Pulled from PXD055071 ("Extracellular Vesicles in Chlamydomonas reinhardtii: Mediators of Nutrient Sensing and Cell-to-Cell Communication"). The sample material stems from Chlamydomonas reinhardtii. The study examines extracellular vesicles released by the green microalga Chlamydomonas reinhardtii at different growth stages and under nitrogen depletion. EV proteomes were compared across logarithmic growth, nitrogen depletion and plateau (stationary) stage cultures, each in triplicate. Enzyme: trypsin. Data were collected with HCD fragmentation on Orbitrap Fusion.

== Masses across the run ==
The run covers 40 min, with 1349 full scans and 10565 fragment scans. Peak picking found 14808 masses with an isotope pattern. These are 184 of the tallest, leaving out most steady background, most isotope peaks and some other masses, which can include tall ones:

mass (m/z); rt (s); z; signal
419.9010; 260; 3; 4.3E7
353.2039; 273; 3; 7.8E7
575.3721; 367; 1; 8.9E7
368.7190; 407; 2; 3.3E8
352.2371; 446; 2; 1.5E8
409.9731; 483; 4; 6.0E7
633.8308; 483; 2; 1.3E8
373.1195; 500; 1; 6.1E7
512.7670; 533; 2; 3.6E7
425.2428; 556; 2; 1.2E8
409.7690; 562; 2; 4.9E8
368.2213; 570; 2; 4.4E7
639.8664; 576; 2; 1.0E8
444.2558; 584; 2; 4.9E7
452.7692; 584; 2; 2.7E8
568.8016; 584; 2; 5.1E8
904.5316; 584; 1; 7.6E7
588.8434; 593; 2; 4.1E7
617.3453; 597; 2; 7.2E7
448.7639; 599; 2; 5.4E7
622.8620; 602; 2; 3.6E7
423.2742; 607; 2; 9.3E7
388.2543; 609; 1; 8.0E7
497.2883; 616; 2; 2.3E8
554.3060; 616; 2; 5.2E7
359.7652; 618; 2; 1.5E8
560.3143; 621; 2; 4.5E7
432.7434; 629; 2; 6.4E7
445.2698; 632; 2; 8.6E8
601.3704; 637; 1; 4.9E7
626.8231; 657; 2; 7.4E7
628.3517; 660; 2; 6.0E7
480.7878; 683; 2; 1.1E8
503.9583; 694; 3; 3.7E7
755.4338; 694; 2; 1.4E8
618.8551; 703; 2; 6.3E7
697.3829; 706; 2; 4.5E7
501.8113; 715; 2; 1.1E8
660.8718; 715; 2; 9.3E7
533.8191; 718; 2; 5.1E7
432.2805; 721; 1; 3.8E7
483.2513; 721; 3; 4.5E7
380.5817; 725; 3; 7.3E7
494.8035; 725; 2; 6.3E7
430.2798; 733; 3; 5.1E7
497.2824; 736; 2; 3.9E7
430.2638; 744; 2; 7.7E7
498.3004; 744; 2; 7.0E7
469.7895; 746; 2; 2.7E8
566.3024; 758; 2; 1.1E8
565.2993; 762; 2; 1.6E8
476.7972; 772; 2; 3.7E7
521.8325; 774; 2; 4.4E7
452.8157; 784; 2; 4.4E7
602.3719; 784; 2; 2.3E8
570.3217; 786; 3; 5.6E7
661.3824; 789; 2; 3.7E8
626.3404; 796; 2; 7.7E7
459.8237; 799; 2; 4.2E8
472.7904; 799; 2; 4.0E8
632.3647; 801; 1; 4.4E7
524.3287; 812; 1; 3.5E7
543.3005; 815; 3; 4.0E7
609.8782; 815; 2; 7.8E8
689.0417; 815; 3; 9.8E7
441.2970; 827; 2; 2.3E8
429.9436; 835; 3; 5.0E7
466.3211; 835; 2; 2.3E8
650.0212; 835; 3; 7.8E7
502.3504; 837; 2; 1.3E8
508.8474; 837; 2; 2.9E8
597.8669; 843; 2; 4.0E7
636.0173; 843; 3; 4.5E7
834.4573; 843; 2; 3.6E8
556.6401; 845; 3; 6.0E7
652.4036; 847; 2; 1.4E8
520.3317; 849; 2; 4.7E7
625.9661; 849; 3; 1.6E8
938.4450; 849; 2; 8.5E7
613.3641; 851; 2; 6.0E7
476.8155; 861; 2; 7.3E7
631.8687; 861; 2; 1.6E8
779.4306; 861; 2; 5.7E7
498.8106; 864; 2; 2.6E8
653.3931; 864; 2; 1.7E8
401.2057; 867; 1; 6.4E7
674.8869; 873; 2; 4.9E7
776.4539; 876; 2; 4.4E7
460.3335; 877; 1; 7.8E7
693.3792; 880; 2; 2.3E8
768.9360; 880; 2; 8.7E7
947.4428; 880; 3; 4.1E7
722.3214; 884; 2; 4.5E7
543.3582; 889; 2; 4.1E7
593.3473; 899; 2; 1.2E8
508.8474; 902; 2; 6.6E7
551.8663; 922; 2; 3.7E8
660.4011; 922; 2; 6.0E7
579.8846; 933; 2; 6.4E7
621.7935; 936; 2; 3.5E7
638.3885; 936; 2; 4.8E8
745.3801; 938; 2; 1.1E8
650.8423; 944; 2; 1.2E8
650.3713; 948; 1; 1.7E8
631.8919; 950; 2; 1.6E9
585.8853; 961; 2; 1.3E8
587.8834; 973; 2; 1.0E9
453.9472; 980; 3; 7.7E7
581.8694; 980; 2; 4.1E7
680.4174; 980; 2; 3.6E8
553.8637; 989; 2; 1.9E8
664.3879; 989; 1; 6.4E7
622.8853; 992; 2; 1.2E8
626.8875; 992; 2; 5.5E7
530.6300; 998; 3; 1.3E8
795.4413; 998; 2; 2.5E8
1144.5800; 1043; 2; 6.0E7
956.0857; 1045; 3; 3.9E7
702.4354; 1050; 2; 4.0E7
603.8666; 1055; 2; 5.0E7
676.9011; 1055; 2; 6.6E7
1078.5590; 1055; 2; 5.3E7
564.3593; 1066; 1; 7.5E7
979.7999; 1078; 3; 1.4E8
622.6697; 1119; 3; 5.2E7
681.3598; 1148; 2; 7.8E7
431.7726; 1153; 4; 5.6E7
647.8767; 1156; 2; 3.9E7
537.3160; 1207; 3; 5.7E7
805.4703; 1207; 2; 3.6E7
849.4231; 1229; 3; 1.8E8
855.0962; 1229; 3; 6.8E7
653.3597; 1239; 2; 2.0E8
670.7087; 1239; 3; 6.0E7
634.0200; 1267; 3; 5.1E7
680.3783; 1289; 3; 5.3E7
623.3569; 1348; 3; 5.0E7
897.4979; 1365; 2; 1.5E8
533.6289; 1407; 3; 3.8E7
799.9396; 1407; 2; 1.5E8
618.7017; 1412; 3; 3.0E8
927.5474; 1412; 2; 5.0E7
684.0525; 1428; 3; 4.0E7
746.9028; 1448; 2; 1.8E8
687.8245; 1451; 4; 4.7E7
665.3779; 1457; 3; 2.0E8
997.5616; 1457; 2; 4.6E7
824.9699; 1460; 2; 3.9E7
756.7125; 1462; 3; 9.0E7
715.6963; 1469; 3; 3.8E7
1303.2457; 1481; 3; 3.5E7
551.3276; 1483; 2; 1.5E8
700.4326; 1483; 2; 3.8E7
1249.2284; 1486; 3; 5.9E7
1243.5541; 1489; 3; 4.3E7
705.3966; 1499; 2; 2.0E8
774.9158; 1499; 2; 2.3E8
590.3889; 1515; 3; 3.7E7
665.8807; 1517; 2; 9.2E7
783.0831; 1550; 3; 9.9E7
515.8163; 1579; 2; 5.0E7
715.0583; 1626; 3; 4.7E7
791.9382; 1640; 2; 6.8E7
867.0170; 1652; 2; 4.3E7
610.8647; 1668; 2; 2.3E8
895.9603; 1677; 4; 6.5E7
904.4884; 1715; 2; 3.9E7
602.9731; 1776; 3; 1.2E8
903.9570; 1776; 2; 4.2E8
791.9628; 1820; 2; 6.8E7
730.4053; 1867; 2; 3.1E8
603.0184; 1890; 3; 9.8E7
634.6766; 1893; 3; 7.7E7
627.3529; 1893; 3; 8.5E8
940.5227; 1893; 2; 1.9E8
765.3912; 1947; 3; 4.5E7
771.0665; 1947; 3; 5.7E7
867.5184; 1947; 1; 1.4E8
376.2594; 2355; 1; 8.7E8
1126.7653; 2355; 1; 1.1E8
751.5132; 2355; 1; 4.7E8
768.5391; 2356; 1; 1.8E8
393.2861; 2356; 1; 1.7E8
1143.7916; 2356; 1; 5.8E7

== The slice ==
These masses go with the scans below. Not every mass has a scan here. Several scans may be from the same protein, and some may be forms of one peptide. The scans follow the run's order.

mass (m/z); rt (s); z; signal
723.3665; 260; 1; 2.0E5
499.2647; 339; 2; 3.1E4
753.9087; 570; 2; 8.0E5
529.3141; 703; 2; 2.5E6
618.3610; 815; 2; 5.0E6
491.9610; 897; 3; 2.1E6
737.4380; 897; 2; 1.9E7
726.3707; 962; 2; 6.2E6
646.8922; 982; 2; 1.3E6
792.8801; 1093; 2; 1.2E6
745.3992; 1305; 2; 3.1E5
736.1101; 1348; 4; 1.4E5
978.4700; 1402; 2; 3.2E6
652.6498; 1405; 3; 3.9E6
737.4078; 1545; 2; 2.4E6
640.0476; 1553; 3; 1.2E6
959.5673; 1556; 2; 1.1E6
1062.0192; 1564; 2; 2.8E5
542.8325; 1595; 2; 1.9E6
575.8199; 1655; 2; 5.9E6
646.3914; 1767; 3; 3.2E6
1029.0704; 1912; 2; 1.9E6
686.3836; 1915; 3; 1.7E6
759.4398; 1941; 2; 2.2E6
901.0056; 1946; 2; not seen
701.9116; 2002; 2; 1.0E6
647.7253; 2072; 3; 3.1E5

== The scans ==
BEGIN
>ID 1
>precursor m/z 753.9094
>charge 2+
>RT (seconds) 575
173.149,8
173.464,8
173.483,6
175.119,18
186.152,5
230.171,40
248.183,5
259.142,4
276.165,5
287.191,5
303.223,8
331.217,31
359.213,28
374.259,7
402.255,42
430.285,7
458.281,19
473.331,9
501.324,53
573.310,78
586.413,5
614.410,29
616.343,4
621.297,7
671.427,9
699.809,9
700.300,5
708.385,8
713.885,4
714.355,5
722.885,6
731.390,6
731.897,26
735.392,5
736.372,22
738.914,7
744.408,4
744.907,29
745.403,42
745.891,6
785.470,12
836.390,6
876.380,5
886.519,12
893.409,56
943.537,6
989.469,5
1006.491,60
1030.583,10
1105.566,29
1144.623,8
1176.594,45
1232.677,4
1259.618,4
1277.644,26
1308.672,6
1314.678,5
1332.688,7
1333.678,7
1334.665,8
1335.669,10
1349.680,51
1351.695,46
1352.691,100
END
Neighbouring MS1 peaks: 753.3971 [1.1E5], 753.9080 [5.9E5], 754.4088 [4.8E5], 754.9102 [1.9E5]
Explained peaks: 175.119 y1 +R, 276.165 y2 +T, 621.297 y6, 836.390 y8 +NT, 893.409 y9 +G, 1006.491 y10 +I, 1105.566 y11 +V, 1176.594 y12 +A, 331.217 b1 +(+229.16)-T, 402.255 b2 +A, 501.324 b3 +V, 614.410 b4 +I, 671.427 b5 +G, 785.470 b6 +N, 886.519 b7 +T, 943.537 b8 +G, 1030.583 b9 +S, 1144.623 b10 +N, 1332.688 b12 +ST, 259.142 y2-NH3, 876.380 y9-NH3, 989.469 y10-NH3, 1314.678 b12-H2O, 303.223 a1, 374.259 a2, 473.331 a3, 586.413 a4, 744.907 precursor-H2O++, 745.403 precursor-NH3++, 230.171 cleaved tag
Call: (+229.16)-TAVIGNTGSNSTR - very strong

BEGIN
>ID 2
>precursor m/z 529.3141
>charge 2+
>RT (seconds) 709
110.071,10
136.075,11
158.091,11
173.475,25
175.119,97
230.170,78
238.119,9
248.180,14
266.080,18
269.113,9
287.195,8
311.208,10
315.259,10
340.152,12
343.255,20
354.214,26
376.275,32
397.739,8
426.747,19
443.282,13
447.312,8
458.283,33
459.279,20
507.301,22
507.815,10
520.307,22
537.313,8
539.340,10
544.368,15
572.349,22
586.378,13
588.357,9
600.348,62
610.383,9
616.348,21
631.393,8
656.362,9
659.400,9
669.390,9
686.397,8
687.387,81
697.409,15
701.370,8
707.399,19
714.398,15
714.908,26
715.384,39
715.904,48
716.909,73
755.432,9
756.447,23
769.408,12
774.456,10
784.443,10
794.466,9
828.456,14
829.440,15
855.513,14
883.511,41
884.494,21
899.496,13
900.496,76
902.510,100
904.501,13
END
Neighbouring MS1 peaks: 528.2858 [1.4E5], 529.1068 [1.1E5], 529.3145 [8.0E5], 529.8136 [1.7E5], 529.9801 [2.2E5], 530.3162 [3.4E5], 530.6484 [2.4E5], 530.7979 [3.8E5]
Explained peaks: 175.119 y1 +R, 600.348 y6, 343.255 b1 +(+229.16)-L, 458.283 b2 +D, 616.348 b4 +GT, 687.387 b5 +A, 784.443 b6 +P, 883.511 b7 +V, 158.091 y1-NH3, 354.214 y3-NH3, 315.259 a1, 588.357 a4, 756.447 a6, 855.513 a7, 520.307 precursor-H2O++, 230.170 cleaved tag
Call: (+229.16)-LDGTAPVR - moderate

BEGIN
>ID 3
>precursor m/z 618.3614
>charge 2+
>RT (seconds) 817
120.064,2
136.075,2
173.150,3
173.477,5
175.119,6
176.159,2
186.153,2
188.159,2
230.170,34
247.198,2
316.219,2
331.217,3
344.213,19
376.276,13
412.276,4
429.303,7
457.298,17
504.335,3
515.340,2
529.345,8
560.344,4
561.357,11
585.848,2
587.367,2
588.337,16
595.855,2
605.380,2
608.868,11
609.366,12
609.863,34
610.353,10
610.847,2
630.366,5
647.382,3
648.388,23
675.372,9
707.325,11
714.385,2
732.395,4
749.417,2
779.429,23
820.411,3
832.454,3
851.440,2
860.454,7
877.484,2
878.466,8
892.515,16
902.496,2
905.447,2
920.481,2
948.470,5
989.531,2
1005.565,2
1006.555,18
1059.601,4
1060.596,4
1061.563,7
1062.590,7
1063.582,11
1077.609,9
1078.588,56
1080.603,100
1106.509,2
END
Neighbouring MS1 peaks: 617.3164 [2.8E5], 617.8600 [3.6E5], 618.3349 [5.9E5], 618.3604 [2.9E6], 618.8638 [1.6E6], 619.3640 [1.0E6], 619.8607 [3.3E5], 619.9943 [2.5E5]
Explained peaks: 376.276 y1 +K(+229.16), 504.335 y2 +Q, 561.357 y3 +G, 648.388 y4 +S, 779.429 y5 +M, 892.515 y6 +L, 344.213 b1 +(+229.16)-N, 457.298 b2 +L, 588.337 b3 +M, 675.372 b4 +S, 732.395 b5 +G, 860.454 b6 +Q, 714.385 b5-H2O, 316.219 a1, 429.303 a2, 560.344 a3, 832.454 a6, 230.170 cleaved tag
Call: (+229.16)-NLMSGQK(+229.16) - very strong

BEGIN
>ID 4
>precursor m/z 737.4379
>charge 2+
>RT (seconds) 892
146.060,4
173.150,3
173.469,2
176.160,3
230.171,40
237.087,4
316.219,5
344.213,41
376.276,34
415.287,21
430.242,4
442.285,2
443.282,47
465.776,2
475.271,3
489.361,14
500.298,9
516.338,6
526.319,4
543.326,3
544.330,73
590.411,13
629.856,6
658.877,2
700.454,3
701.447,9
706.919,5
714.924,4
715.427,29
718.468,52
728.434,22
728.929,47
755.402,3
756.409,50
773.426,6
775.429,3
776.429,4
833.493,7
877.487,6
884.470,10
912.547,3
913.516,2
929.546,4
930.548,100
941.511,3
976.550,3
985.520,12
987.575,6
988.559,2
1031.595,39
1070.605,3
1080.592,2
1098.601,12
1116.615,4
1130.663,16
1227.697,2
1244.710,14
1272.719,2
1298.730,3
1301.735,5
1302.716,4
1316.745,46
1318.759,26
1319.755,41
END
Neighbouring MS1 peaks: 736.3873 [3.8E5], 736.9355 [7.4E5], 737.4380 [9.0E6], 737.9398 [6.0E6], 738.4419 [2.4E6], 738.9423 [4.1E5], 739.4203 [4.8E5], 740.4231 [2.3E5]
Explained peaks: 376.276 y1 +K(+229.16), 489.361 y2 +L, 590.411 y3 +T, 718.468 y4 +Q, 833.493 y5 +D, 930.548 y6 +P, 465.776 y6++, 1031.595 y7 +T, 1130.663 y8 +V, 344.213 b1 +(+229.16)-N, 443.282 b2 +V, 544.330 b3 +T, 756.409 b5 +PD, 884.470 b6 +Q, 985.520 b7 +T, 1098.601 b8 +L, 700.454 y4-H2O, 701.447 y4-NH3, 913.516 y6-NH3, 526.319 b3-H2O, 1080.592 b8-H2O, 316.219 a1, 415.287 a2, 516.338 a3, 1070.605 a8, 728.434 precursor-H2O++, 728.929 precursor-NH3++, 230.171 cleaved tag
Call: (+229.16)-NVTPDQTLK(+229.16) - very strong

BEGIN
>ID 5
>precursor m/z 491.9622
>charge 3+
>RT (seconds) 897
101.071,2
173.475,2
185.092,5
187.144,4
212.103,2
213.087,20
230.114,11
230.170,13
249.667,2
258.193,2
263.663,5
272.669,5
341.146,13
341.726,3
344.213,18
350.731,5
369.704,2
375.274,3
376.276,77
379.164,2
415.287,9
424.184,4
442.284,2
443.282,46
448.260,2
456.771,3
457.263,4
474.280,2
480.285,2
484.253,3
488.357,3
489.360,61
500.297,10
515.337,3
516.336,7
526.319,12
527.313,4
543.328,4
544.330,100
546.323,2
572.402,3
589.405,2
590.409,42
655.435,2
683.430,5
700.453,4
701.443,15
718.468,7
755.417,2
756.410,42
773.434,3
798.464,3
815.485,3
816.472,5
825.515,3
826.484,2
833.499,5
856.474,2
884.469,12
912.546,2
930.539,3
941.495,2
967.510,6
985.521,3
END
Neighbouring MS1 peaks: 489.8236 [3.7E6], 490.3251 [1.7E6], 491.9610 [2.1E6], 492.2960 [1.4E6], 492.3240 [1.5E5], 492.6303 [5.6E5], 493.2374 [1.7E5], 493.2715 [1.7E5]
The same neutral mass as scan 4, at another charge and at about the same time. Recurring here: scan 4's b6, b7, y1, y2, y3, y4, y5 and y6.
Explained peaks: 376.276 y1 +K(+229.16), 489.360 y2 +L, 590.409 y3 +T, 718.468 y4 +Q, 833.499 y5 +D, 930.539 y6 +P, 344.213 b1 +(+229.16)-N, 443.282 b2 +V, 544.330 b3 +T, 756.410 b5 +PD, 884.469 b6 +Q, 985.521 b7 +T, 572.402 y3-H2O, 700.453 y4-H2O, 701.443 y4-NH3, 350.731 y4-H2O++, 815.485 y5-H2O, 816.472 y5-NH3, 456.771 y6-H2O++, 457.263 y6-NH3++, 526.319 b3-H2O, 967.510 b7-H2O, 415.287 a2, 516.336 a3, 856.474 a6, 185.092 internal PD-CO, 212.103 internal QT-H2O, 213.087 internal PD, 230.114 internal QT, 341.146 internal PDQ, 101.071 immonium Q, 230.170 cleaved tag
Call: (+229.16)-NVTPDQTLK(+229.16) - very strong

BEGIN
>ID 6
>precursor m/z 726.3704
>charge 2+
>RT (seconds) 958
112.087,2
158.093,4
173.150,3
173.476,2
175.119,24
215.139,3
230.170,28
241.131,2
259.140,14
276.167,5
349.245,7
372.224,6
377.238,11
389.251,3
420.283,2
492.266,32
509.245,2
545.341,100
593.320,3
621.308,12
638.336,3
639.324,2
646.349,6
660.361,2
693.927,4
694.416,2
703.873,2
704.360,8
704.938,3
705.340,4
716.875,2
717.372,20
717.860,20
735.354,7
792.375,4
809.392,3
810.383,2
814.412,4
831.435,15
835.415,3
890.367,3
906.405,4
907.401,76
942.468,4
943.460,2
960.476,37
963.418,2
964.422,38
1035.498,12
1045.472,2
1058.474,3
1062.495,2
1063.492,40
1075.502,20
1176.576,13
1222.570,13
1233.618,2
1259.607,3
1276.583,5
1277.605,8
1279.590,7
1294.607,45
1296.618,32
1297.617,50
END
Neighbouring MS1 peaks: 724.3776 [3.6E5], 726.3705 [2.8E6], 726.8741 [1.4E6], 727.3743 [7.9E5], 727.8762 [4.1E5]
Explained peaks: 175.119 y1 +R, 276.167 y2 +T, 389.251 y3 +I, 545.341 y5 +GV, 831.435 y8 +NGD, 960.476 y9 +E, 1075.502 y10 +D, 377.238 b1 +(+229.16)-F, 492.266 b2 +D, 621.308 b3 +E, 735.354 b4 +N, 792.375 b5 +G, 907.401 b6 +D, 964.422 b7 +G, 1063.492 b8 +V, 1176.576 b9 +I, 158.093 y1-NH3, 259.140 y2-NH3, 372.224 y3-NH3, 814.412 y8-NH3, 942.468 y9-H2O, 1058.474 y10-NH3, 890.367 b6-NH3, 1045.472 b8-H2O, 1259.607 b10-H2O, 349.245 a1, 593.320 a3, 1035.498 a8, 717.372 precursor-H2O++, 717.860 precursor-NH3++, 215.139 internal IT, 112.087 immonium R-NH3, 230.170 cleaved tag
Call: (+229.16)-FDENGDGVITR - very strong

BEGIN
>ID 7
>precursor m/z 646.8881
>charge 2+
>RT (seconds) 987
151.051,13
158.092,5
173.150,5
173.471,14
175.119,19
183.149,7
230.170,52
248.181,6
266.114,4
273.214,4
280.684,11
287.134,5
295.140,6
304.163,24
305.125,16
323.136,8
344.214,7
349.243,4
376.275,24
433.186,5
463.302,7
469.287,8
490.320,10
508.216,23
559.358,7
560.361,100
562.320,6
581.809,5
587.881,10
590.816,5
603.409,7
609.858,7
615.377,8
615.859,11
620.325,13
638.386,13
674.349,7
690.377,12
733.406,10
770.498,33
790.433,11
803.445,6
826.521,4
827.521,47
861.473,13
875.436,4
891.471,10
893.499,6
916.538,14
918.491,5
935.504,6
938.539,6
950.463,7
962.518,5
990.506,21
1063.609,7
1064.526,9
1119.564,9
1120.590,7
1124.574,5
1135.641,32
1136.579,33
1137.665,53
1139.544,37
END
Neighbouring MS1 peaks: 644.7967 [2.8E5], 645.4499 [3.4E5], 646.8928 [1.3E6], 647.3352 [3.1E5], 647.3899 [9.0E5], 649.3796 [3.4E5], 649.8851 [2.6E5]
Explained peaks: 376.275 y1 +K(+229.16), 490.320 y2 +N, 603.409 y3 +I, 916.538 y6 +GQQ, 562.320 b3 +(+229.16)-FGQ, 690.377 b4 +Q, 349.243 a1, 638.386 precursor-NH3++, 230.170 cleaved tag
Call: (+229.16)-FGQQINK(+229.16) - moderate

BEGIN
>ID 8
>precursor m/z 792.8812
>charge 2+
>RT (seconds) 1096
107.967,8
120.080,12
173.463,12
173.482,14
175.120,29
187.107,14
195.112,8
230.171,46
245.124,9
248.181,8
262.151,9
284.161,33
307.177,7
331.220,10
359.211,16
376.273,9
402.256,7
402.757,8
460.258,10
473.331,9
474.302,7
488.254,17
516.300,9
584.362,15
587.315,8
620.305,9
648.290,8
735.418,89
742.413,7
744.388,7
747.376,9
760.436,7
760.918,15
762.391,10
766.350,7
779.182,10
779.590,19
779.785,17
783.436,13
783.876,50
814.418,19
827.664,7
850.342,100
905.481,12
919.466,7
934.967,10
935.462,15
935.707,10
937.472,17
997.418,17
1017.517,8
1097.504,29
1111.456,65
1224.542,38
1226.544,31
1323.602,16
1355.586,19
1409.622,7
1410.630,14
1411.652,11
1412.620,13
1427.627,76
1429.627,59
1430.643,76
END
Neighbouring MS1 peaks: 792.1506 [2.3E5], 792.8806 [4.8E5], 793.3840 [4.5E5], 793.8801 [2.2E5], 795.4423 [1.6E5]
Explained peaks: 175.120 y1 +R, 262.151 y2 +S, 474.302 y4 +LV, 735.418 y6 +FN, 937.472 y8 +SD, 1097.504 y9 +C(+57.02), 1226.544 y10 +E, 359.211 b1 +(+229.16)-E, 488.254 b2 +E, 648.290 b3 +C(+57.02), 850.342 b5 +SD, 997.418 b6 +F, 1111.456 b7 +N, 1224.542 b8 +L, 1323.602 b9 +V, 1410.630 b10 +S, 245.124 y2-NH3, 919.466 y8-H2O, 331.220 a1, 460.258 a2, 783.876 precursor-H2O++, 187.107 internal VS, 120.080 immonium F, 230.171 cleaved tag
Call: (+229.16)-EEC(+57.02)SDFNLVSR - very strong

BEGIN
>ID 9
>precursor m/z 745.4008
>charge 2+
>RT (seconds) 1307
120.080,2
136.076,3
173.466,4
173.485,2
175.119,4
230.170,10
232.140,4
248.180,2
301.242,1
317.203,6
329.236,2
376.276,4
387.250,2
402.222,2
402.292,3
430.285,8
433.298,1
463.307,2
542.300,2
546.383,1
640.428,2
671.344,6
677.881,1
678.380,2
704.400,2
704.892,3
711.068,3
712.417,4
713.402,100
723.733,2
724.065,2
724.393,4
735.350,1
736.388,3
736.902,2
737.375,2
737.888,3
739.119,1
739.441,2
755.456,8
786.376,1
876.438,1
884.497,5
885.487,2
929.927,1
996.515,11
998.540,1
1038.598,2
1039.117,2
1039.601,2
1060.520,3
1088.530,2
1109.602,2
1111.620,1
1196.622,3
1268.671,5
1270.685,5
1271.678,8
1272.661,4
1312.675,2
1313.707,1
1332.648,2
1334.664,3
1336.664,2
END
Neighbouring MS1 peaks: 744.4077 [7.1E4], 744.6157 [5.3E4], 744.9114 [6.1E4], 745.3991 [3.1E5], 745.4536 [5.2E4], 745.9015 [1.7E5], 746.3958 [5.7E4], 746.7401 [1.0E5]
Explained peaks: 175.119 y1 +R, 735.350 y6, 1060.520 y9 +PLD, 317.203 b1 +(+229.16)-S, 430.285 b2 +L, 640.428 b4 +PL, 755.456 b5 +D, 884.497 b6 +E, 1111.620 b8 +IN, 786.376 y7-CH4SO, 996.515 y9-CH4SO, 1109.602 y10-CH4SO, 402.292 a2, 713.402 precursor-CH4SO++, 736.388 precursor-H2O++, 736.902 precursor-NH3++, 230.170 cleaved tag
Call: (+229.16)-SLPLDEINGM(+15.99)R - very strong

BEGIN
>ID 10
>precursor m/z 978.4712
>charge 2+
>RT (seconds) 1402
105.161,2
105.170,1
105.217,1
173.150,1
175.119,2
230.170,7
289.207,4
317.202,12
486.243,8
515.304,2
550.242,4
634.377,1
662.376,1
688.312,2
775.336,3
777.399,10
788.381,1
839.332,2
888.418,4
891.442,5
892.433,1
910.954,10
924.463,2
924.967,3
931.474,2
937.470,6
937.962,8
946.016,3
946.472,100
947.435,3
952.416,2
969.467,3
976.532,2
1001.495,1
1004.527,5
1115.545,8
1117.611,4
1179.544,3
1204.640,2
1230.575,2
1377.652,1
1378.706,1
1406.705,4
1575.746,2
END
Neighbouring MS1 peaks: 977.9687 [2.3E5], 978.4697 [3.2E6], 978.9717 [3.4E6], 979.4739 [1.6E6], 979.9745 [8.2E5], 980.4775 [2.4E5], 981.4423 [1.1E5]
Explained peaks: 175.119 y1 +R, 550.242 y4 +M(+15.99)NN, 839.332 y7 +SSD, 952.416 y8 +L, 1179.544 y10 +NI, 317.202 b1 +(+229.16)-S, 515.304 b3 +PT, 662.376 b4 +F, 777.399 b5 +D, 891.442 b6 +N, 1004.527 b7 +I, 1117.611 b8 +L, 1204.640 b9 +S, 1406.705 b11 +SD, 486.243 y4-CH4SO, 775.336 y7-CH4SO, 888.418 y8-CH4SO, 1115.545 y10-CH4SO, 1230.575 y11-CH4SO, 1575.746 y14-CH4SO, 289.207 a1, 634.377 a4, 976.532 a7, 1378.706 a11, 946.472 precursor-CH4SO++, 969.467 precursor-H2O++, 230.170 cleaved tag
Call: (+229.16)-SPTFDNILSSDM(+15.99)NNR - very strong

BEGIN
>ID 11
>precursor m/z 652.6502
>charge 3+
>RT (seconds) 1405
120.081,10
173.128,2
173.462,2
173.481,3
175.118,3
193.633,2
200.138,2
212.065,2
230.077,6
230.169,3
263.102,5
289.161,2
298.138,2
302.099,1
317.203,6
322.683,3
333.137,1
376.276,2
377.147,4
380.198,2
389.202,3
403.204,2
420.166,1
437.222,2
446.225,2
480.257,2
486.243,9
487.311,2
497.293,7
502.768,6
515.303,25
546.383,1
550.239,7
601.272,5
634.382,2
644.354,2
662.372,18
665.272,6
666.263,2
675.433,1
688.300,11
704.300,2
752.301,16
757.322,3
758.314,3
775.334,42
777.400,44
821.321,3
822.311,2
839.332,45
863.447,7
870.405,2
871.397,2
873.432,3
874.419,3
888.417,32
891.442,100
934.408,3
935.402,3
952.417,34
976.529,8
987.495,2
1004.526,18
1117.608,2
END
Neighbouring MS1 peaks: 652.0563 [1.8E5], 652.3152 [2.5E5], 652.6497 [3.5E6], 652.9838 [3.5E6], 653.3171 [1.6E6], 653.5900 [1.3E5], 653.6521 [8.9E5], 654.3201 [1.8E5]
The same neutral mass as scan 10, at another charge and at about the same time. Recurring here: scan 10's b5, b6, b7, b8, y1, y4, y7 and y8.
Explained peaks: 175.118 y1 +R, 289.161 y2 +N, 403.204 y3 +N, 550.239 y4 +M(+15.99), 665.272 y5 +D, 333.137 y5++, 752.301 y6 +S, 839.332 y7 +S, 420.166 y7++, 952.417 y8 +L, 317.203 b1 +(+229.16)-S, 515.303 b3 +PT, 662.372 b4 +F, 777.400 b5 +D, 891.442 b6 +N, 1004.526 b7 +I, 1117.608 b8 +L, 486.243 y4-CH4SO, 601.272 y5-CH4SO, 688.300 y6-CH4SO, 775.334 y7-CH4SO, 821.321 y7-H2O, 822.311 y7-NH3, 888.417 y8-CH4SO, 934.408 y8-H2O, 497.293 b3-H2O, 644.354 b4-H2O, 873.432 b6-H2O, 874.419 b6-NH3, 987.495 b7-NH3, 487.311 a3, 863.447 a6, 976.529 a7, 230.077 internal DN, 263.102 internal FD, 377.147 internal FDN, 120.081 immonium F, 230.169 cleaved tag
Call: (+229.16)-SPTFDNILSSDM(+15.99)NNR - very strong

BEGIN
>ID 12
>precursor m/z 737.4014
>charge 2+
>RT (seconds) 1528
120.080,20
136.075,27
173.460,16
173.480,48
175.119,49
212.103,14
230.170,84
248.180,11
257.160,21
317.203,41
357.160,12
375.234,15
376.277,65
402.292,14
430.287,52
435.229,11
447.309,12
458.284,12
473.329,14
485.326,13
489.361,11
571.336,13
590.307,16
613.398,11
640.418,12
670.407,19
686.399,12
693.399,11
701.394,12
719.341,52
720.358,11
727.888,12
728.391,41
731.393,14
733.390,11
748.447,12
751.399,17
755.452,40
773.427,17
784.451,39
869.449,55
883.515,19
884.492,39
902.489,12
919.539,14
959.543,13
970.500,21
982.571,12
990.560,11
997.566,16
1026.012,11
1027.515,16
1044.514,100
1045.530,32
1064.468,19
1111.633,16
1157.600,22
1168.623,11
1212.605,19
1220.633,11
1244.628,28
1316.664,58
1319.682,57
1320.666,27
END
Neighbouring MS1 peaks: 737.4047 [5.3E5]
Against scan 9, this peptide measures about 16.00 Da lighter. Shared peaks include that scan's b1, b2, b4, b5, b6, b8 and y1. Moved by the same mass: that scan's y6 to 719.341, y9 to 1044.514.
Explained peaks: 175.119 y1 +R, 590.307 y5, 719.341 y6 +E, 1044.514 y9 +PLD, 1157.600 y10 +L, 317.203 b1 +(+229.16)-S, 430.287 b2 +L, 640.418 b4 +PL, 755.452 b5 +D, 884.492 b6 +E, 997.566 b7 +I, 1111.633 b8 +N, 1168.623 b9 +G, 402.292 a2, 728.391 precursor-H2O++, 230.170 cleaved tag
Call: (+229.16)-SLPLDEINGMR - very strong

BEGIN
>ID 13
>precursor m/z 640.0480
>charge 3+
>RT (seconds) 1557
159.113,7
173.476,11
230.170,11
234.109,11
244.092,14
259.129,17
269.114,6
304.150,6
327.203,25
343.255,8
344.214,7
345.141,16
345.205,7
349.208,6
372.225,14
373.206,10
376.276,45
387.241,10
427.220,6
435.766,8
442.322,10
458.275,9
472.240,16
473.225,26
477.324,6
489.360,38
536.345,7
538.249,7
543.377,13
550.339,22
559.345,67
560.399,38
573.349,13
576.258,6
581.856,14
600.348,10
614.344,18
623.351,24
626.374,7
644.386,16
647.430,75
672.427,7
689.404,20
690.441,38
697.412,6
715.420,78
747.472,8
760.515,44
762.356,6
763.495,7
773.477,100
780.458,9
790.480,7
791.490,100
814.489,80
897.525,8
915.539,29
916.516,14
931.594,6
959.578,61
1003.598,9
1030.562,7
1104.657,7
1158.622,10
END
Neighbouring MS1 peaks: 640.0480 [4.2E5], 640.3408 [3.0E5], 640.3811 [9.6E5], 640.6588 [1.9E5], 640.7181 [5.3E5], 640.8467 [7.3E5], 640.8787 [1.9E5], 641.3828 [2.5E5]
Explained peaks: 376.276 y1 +K(+229.16), 489.360 y2 +I, 560.399 y3 +A, 647.430 y4 +S, 760.515 y5 +L, 1003.598 y7 +N(+0.98)Q, 1104.657 y8 +T, 644.386 b4, 715.420 b5 +A, 814.489 b6 +V, 915.539 b7 +T, 1030.562 b8 +N(+0.98), 1158.622 b9 +Q, 543.377 y3-NH3, 626.374 b4-H2O, 697.412 b5-H2O, 897.525 b7-H2O, 345.141 internal TN(+0.98)Q, 373.206 internal TAVT, 230.170 cleaved tag
Call: (+229.16)-ALETAVTN(+0.98)QLSAIK(+229.16) - strong

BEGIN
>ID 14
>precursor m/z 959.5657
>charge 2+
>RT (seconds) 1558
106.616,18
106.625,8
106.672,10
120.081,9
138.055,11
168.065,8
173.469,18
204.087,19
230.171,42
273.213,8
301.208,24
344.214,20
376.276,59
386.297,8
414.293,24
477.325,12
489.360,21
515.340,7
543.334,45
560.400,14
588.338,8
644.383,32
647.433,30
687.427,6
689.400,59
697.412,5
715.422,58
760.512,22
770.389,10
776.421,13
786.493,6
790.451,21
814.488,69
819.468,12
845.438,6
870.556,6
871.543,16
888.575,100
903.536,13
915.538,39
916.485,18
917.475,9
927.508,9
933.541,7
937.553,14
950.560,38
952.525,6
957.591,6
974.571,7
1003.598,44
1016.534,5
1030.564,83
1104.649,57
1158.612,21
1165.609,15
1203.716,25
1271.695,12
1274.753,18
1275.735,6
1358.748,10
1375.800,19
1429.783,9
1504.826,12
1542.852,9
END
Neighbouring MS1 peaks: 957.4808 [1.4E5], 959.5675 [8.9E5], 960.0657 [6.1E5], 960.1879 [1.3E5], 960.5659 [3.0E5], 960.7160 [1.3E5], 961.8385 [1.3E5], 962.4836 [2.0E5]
Same neutral mass as scan 13, at another charge and at about the same time. Recurring here: that scan's b9, y1, y2, y3, y4, y5, y7 and y8.
Explained peaks: 376.276 y1 +K(+229.16), 489.360 y2 +I, 560.400 y3 +A, 647.433 y4 +S, 760.512 y5 +L, 888.575 y6 +Q, 1003.598 y7 +N(+0.98), 1104.649 y8 +T, 1203.716 y9 +V, 1274.753 y10 +A, 1375.800 y11 +T, 301.208 b1 +(+229.16)-A, 414.293 b2 +L, 543.334 b3 +E, 644.383 b4 +T, 715.422 b5 +A, 814.488 b6 +V, 915.538 b7 +T, 1030.564 b8 +N(+0.98), 1158.612 b9 +Q, 1271.695 b10 +L, 1358.748 b11 +S, 1429.783 b12 +A, 1542.852 b13 +I, 870.556 y6-H2O, 871.543 y6-NH3, 697.412 b5-H2O, 273.213 a1, 386.297 a2, 515.340 a3, 687.427 a5, 786.493 a6, 950.560 precursor-H2O++, 230.171 cleaved tag
Call: (+229.16)-ALETAVTN(+0.98)QLSAIK(+229.16) - very strong

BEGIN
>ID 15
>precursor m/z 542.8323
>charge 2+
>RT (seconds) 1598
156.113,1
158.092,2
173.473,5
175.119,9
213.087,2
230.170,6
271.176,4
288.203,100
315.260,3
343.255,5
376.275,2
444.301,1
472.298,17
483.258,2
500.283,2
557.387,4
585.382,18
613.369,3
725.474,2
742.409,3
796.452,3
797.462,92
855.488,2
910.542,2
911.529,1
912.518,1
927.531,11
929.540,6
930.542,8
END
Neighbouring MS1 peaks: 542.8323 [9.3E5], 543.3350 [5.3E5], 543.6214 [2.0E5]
Explained peaks: 175.119 y1 +R, 288.203 y2 +L, 500.283 y4 +PD, 613.369 y5 +I, 742.409 y6 +E, 343.255 b1 +(+229.16)-L, 472.298 b2 +E, 585.382 b3 +I, 797.462 b5 +PD, 910.542 b6 +L, 158.092 y1-NH3, 271.176 y2-NH3, 483.258 y4-NH3, 315.260 a1, 444.301 a2, 557.387 a3, 213.087 internal PD, 230.170 cleaved tag
Call: (+229.16)-LEIPDLR - strong

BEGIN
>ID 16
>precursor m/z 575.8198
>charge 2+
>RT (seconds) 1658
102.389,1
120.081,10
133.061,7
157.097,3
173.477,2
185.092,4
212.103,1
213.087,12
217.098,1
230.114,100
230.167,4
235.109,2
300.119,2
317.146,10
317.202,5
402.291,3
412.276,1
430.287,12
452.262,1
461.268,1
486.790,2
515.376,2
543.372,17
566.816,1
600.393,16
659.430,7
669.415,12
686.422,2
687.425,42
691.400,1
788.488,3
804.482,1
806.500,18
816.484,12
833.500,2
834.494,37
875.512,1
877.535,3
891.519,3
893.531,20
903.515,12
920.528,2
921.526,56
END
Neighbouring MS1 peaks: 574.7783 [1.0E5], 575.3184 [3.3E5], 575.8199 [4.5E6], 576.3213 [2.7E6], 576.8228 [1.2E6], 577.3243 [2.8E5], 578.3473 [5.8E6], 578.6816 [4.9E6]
Explained peaks: 133.061 y1 +N, 230.114 y2 +P, 317.146 y3 +S, 317.202 b1 +(+229.16)-S, 430.287 b2 +L, 543.372 b3 +L, 600.393 b4 +G, 687.425 b5 +S, 834.494 b6 +F, 921.526 b7 +S, 212.103 y2-H2O, 213.087 y2-NH3, 300.119 y3-NH3, 412.276 b2-H2O, 669.415 b5-H2O, 816.484 b6-H2O, 903.515 b7-H2O, 402.291 a2, 515.376 a3, 659.430 a5, 806.500 a6, 893.531 a7, 566.816 precursor-H2O++, 157.097 internal SP-CO, 185.092 internal SP, 217.098 internal SF-H2O, 235.109 internal SF, 120.081 immonium F
Call: (+229.16)-SLLGSFSPN - very strong

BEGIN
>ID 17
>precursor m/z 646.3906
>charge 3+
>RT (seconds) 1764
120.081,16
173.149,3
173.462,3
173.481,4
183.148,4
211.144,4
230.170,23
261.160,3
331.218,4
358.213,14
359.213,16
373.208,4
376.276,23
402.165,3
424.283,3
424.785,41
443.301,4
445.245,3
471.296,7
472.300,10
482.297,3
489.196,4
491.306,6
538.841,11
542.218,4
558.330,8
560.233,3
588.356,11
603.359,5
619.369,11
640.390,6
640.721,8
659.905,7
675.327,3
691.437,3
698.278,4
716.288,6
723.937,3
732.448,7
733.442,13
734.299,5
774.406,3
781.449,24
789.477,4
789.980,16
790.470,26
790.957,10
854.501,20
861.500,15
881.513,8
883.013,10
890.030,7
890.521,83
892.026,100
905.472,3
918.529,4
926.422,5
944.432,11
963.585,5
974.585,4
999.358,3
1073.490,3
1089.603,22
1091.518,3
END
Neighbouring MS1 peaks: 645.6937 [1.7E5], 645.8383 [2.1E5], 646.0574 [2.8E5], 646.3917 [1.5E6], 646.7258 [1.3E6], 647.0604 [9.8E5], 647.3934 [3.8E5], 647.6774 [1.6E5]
Explained peaks: 376.276 y1 +K(+229.16), 491.306 y2 +D, 424.785 y3++ +K(+229.16), 963.585 y4 +D, 482.297 y4++, 538.841 y5++ +I, 603.359 y6++ +E, 659.905 y7++ +L, 733.442 y8++ +F, 789.980 y9++ +L, 359.213 b1 +(+229.16)-E, 472.300 b2 +L, 619.369 b3 +F, 732.448 b4 +L, 861.500 b5 +E, 974.585 b6 +I, 1089.603 b7 +D, 723.937 b8++ +K(+229.16), 781.449 b9++ +D, 331.218 a1, 640.390 precursor-H2O+++, 640.721 precursor-NH3+++, 120.081 immonium F, 230.170 cleaved tag
Call: (+229.16)-ELFLEIDK(+229.16)DK(+229.16) - very strong

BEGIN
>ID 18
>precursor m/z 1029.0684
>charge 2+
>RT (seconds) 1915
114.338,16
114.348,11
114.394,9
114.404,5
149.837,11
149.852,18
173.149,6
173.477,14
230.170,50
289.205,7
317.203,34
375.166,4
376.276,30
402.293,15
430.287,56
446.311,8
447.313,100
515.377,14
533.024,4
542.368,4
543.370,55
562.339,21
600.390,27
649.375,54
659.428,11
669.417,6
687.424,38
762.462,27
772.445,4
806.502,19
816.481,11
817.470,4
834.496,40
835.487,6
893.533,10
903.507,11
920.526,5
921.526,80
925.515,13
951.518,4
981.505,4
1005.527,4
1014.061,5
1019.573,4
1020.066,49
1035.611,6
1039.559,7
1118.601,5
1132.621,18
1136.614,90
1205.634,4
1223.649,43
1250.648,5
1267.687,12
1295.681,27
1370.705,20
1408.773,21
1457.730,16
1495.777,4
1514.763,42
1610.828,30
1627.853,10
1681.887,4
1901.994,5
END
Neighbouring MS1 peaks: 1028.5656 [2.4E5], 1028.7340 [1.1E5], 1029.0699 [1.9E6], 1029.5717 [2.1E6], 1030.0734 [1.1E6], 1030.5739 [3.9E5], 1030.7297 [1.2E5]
Relative to scan 16, this peptide measures about 906.50 Da heavier. Shared peaks include that scan's b1, b2, b3, b4, b5, b6 and b7. Shifted by that mass: that scan's y1 to 1039.559 (y7 here), y2 to 1136.614 (y8 here), y3 to 1223.649 (y9 here).
Explained peaks: 376.276 y1 +K(+229.16), 447.313 y2 +A, 562.339 y3 +D, 649.375 y4 +S, 762.462 y5 +I, 925.515 y6 +Y, 1039.559 y7 +N, 1136.614 y8 +P, 1223.649 y9 +S, 1370.705 y10 +F, 1457.730 y11 +S, 1514.763 y12 +G, 1627.853 y13 +L, 317.203 b1 +(+229.16)-S, 430.287 b2 +L, 543.370 b3 +L, 600.390 b4 +G, 687.424 b5 +S, 834.496 b6 +F, 921.526 b7 +S, 1132.621 b9 +PN, 1295.681 b10 +Y, 1408.773 b11 +I, 1610.828 b13 +SD, 1118.601 y8-H2O, 1205.634 y9-H2O, 669.417 b5-H2O, 816.481 b6-H2O, 903.507 b7-H2O, 289.205 a1, 402.293 a2, 515.377 a3, 659.428 a5, 806.502 a6, 893.533 a7, 1267.687 a10, 1020.066 precursor-H2O++, 375.166 internal PNY, 230.170 cleaved tag
Call: (+229.16)-SLLGSFSPNYISDAK(+229.16) - very strong

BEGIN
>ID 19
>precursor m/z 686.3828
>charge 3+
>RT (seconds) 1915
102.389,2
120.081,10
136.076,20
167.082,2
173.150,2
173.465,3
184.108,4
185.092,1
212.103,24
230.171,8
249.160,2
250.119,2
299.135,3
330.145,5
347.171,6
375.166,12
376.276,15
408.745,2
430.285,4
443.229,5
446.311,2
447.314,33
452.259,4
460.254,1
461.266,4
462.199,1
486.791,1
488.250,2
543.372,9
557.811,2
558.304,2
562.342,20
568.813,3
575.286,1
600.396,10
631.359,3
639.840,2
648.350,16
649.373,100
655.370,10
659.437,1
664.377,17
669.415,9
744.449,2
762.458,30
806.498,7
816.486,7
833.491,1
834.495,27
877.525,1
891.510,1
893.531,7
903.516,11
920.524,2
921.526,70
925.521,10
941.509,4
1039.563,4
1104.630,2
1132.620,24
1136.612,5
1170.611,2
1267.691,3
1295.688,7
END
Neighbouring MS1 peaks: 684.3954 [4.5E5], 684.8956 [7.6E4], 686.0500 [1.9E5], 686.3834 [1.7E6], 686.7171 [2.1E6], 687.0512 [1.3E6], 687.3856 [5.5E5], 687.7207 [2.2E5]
The same neutral mass as scan 18, at another charge and at about the same time. Shared peaks include scan 18's y1, y2, y3, y4, y5, y6, y7 and y8.
Explained peaks: 376.276 y1 +K(+229.16), 447.314 y2 +A, 562.342 y3 +D, 649.373 y4 +S, 762.458 y5 +I, 925.521 y6 +Y, 1039.563 y7 +N, 1136.612 y8 +P, 568.813 y8++, 430.285 b2 +(+229.16)-SL, 543.372 b3 +L, 600.396 b4 +G, 834.495 b6 +SF, 921.526 b7 +S, 1132.620 b9 +PN, 1295.688 b10 +Y, 631.359 y4-H2O, 744.449 y5-H2O, 669.415 b5-H2O, 816.486 b6-H2O, 903.516 b7-H2O, 806.498 a6, 893.531 a7, 1104.630 a9, 1267.691 a10, 167.082 internal SP-H2O, 184.108 internal PN-CO, 185.092 internal SP, 212.103 internal PN, 299.135 internal SPN, 375.166 internal PNY, 462.199 internal SPNY, 488.250 internal PNYI, 575.286 internal PNYIS, 120.081 immonium F, 136.076 immonium Y, 230.171 cleaved tag
Call: (+229.16)-SLLGSFSPNYISDAK(+229.16) - very strong

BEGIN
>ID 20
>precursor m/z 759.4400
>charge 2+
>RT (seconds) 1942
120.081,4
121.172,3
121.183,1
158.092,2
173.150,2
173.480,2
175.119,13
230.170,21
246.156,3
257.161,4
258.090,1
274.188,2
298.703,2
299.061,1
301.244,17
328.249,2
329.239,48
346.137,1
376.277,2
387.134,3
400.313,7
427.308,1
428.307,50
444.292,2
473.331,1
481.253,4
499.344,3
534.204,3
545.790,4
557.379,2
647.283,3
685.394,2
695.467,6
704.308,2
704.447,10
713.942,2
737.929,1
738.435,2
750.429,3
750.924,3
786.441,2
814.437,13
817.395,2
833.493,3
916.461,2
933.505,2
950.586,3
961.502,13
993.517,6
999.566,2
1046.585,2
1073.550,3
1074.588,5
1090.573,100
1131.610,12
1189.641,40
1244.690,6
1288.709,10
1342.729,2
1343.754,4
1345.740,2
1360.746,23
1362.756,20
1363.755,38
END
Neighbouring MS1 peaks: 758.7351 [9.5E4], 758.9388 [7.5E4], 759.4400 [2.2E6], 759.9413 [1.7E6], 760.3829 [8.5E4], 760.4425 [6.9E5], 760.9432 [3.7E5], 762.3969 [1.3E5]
Explained peaks: 175.119 y1 +R, 274.188 y2 +V, 444.292 y4 +GI, 557.379 y5 +I, 704.447 y6 +F, 833.493 y7 +E, 993.517 y8 +C(+57.02), 1090.573 y9 +P, 545.790 y9++, 1189.641 y10 +V, 329.239 b1 +(+229.16)-V, 428.307 b2 +V, 685.394 b4 +PC(+57.02), 814.437 b5 +E, 961.502 b6 +F, 1074.588 b7 +I, 1131.610 b8 +G, 1244.690 b9 +I, 1343.754 b10 +V, 158.092 y1-NH3, 257.161 y2-NH3, 1073.550 y9-NH3, 301.244 a1, 400.313 a2, 786.441 a5, 933.505 a6, 1046.585 a7, 750.429 precursor-H2O++, 750.924 precursor-NH3++, 258.090 internal PC(+57.02), 387.134 internal PC(+57.02)E, 534.204 internal PC(+57.02)EF, 647.283 internal PC(+57.02)EFI, 704.308 internal PC(+57.02)EFIG, 120.081 immonium F, 230.170 cleaved tag
Call: (+229.16)-VVPC(+57.02)EFIGIVR - very strong

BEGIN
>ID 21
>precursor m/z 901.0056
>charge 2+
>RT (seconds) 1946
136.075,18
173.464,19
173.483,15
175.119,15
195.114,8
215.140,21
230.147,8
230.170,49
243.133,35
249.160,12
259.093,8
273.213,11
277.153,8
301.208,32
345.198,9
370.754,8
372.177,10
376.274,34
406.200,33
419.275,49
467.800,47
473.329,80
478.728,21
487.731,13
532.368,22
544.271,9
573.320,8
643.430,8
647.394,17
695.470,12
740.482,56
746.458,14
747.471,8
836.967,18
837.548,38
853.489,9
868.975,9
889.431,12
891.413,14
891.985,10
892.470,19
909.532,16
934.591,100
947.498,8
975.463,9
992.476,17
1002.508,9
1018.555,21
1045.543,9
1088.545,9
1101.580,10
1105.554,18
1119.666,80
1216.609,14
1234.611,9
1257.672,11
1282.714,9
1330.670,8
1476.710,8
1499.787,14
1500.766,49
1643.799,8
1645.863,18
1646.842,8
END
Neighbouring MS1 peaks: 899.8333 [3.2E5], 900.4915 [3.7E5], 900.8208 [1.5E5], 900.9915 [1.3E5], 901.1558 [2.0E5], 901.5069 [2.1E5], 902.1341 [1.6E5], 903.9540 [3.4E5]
Explained peaks: 376.274 y1 +K(+229.16), 532.368 y3 +GV, 647.394 y4 +D, 746.458 y5 +V, 909.532 y6 +Y, 1119.666 y8 +PL, 1282.714 y9 +Y, 243.133 b2 +LE, 406.200 b3 +Y, 892.470 b7, 215.140 a2, 891.985 precursor-H2O++, 136.075 immonium Y, 230.170 cleaved tag
Call: LEYLYPLYVDGVK(+229.16) - very strong

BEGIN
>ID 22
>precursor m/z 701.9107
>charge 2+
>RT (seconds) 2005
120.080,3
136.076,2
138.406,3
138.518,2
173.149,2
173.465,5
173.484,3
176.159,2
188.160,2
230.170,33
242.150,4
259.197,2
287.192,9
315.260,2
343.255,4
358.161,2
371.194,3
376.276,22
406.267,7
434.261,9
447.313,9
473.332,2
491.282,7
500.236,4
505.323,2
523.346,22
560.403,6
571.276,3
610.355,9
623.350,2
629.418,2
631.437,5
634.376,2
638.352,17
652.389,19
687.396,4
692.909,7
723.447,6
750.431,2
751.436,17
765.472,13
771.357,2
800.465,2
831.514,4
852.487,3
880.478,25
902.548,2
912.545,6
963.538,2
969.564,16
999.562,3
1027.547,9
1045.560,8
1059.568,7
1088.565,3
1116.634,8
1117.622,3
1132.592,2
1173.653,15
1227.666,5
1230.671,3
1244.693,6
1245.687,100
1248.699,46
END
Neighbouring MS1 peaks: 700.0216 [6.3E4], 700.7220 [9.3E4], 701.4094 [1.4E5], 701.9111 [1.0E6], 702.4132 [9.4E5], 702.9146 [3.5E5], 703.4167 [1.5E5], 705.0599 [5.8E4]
Explained peaks: 376.276 y1 +K(+229.16), 523.346 y2 +F, 652.389 y3 +E, 765.472 y4 +I, 912.545 y5 +F, 969.564 y6 +G, 1116.634 y7 +F, 287.192 b1 +(+229.16)-G, 434.261 b2 +F, 491.282 b3 +G, 638.352 b4 +F, 751.436 b5 +I, 880.478 b6 +E, 1027.547 b7 +F, 634.376 y3-H2O, 259.197 a1, 406.267 a2, 610.355 a4, 852.487 a6, 692.909 precursor-H2O++, 120.080 immonium F, 230.170 cleaved tag
Call: (+229.16)-GFGFIEFK(+229.16) - very strong

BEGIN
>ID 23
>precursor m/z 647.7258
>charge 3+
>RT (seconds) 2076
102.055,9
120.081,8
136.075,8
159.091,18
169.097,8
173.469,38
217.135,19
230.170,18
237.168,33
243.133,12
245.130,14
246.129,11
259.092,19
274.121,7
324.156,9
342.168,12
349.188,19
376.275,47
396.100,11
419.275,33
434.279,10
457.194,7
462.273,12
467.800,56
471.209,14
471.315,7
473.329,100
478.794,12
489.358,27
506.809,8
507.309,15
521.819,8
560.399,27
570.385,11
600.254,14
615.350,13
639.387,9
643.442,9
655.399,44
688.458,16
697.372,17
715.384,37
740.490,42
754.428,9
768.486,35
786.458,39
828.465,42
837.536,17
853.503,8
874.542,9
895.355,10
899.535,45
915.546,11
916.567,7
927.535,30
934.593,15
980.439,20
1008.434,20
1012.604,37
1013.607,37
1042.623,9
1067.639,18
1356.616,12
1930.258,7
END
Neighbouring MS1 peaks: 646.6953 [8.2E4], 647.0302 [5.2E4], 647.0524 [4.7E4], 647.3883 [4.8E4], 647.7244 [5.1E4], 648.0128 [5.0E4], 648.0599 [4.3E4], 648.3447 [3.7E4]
Explained peaks: 376.275 y1 +K(+229.16), 489.358 y2 +L, 560.399 y3 +A, 688.458 y4 +Q, 874.542 y5 +W, 1042.623 y7 +PA, 521.819 y7++, 471.315 b3 +(+229.16)-GAL, 570.385 b4 +V, 786.458 b6 +SE, 899.535 b7 +L, 1067.639 b9 +PA, 102.055 immonium E, 159.091 immonium W, 230.170 cleaved tag
Call: (+229.16)-GALVSELPAWQALK(+229.16) - strong

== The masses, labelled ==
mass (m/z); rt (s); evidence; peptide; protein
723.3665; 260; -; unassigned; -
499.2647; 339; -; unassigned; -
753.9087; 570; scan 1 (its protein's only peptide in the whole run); (+229.16)-TAVIGNTGSNSTR; 4-hydroxy-tetrahydrodipicolinate synthase (A0A2K3E2N0) (rests on one peptide)
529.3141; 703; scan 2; (+229.16)-LDGTAPVR (uncertain); Uncharacterized protein (A0A2K3E5B6), if the peptide is right
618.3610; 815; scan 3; (+229.16)-NLMSGQK(+229.16); Polycystin cation channel PKD1/PKD2 domain-containing protein (A0A2K3CPX6)
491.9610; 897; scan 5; (+229.16)-NVTPDQTLK(+229.16); Uncharacterized protein (A8IPQ9)
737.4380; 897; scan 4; (+229.16)-NVTPDQTLK(+229.16); Uncharacterized protein (A8IPQ9)
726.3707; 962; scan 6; (+229.16)-FDENGDGVITR; Uncharacterized protein (A8IPQ9)
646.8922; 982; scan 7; (+229.16)-FGQQINK(+229.16) (uncertain); Uncharacterized protein (A0A2K3E5B6), if the peptide is right
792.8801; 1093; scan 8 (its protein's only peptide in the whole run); (+229.16)-EEC(+57.02)SDFNLVSR; Uncharacterized protein (A8IA26) (rests on one peptide)
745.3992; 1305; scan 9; (+229.16)-SLPLDEINGM(+15.99)R; Uncharacterized protein (A8IPQ9)
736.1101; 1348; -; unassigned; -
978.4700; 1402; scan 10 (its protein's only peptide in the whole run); (+229.16)-SPTFDNILSSDM(+15.99)NNR; Peptidase M11 gametolysin domain-containing protein (A0A2K3DEM9) (rests on one peptide)
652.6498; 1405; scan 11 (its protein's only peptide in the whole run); (+229.16)-SPTFDNILSSDM(+15.99)NNR; Peptidase M11 gametolysin domain-containing protein (A0A2K3DEM9) (rests on one peptide)
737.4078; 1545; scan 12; (+229.16)-SLPLDEINGMR; Uncharacterized protein (A8IPQ9)
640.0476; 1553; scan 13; (+229.16)-ALETAVTN(+0.98)QLSAIK(+229.16); Polycystin cation channel PKD1/PKD2 domain-containing protein (A0A2K3CPX6)
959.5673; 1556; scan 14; (+229.16)-ALETAVTN(+0.98)QLSAIK(+229.16); Polycystin cation channel PKD1/PKD2 domain-containing protein (A0A2K3CPX6)
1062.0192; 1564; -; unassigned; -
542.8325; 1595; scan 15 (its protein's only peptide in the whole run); (+229.16)-LEIPDLR; V-type proton ATPase subunit C (A8HYU2) (rests on one peptide)
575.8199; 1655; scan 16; (+229.16)-SLLGSFSPN; Polycystin cation channel PKD1/PKD2 domain-containing protein (A0A2K3CPX6)
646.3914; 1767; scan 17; (+229.16)-ELFLEIDK(+229.16)DK(+229.16); Uncharacterized protein (A8IPQ9)
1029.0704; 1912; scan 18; (+229.16)-SLLGSFSPNYISDAK(+229.16); Polycystin cation channel PKD1/PKD2 domain-containing protein (A0A2K3CPX6)
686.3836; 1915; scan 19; (+229.16)-SLLGSFSPNYISDAK(+229.16); Polycystin cation channel PKD1/PKD2 domain-containing protein (A0A2K3CPX6)
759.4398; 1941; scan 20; (+229.16)-VVPC(+57.02)EFIGIVR; Glucose-6-phosphate isomerase (A8IE23)
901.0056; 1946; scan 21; LEYLYPLYVDGVK(+229.16); Polycystin cation channel PKD1/PKD2 domain-containing protein (A0A2K3CPX6)
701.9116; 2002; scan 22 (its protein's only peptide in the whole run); (+229.16)-GFGFIEFK(+229.16); Uncharacterized protein (A8HUN2) (rests on one peptide)
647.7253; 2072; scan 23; (+229.16)-GALVSELPAWQALK(+229.16); Glucose-6-phosphate isomerase (A8IE23)

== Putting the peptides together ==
- Scans 3, 13, 14, 16, 18, 19 and 21: 5 peptides of Polycystin cation channel PKD1/PKD2 domain-containing protein (CHLRE_17g715300v5, A0A2K3CPX6). These scans cover residues 507-519, 880-893, 1439-1453 and 1619-1625 of its 1644 residues.
- Scans 4, 5, 6, 9, 12 and 17: 4 peptides of Uncharacterized protein (CHLRE_17g705000v5, A8IPQ9). These scans cover residues 68-76, 468-488 and 557-567 of its 613 residues.
- Scans 20 and 23: 2 peptides of Glucose-6-phosphate isomerase (CHLRE_03g175400v5, A8IE23). These scans cover residues 72-85 and 470-480 of its 646 residues.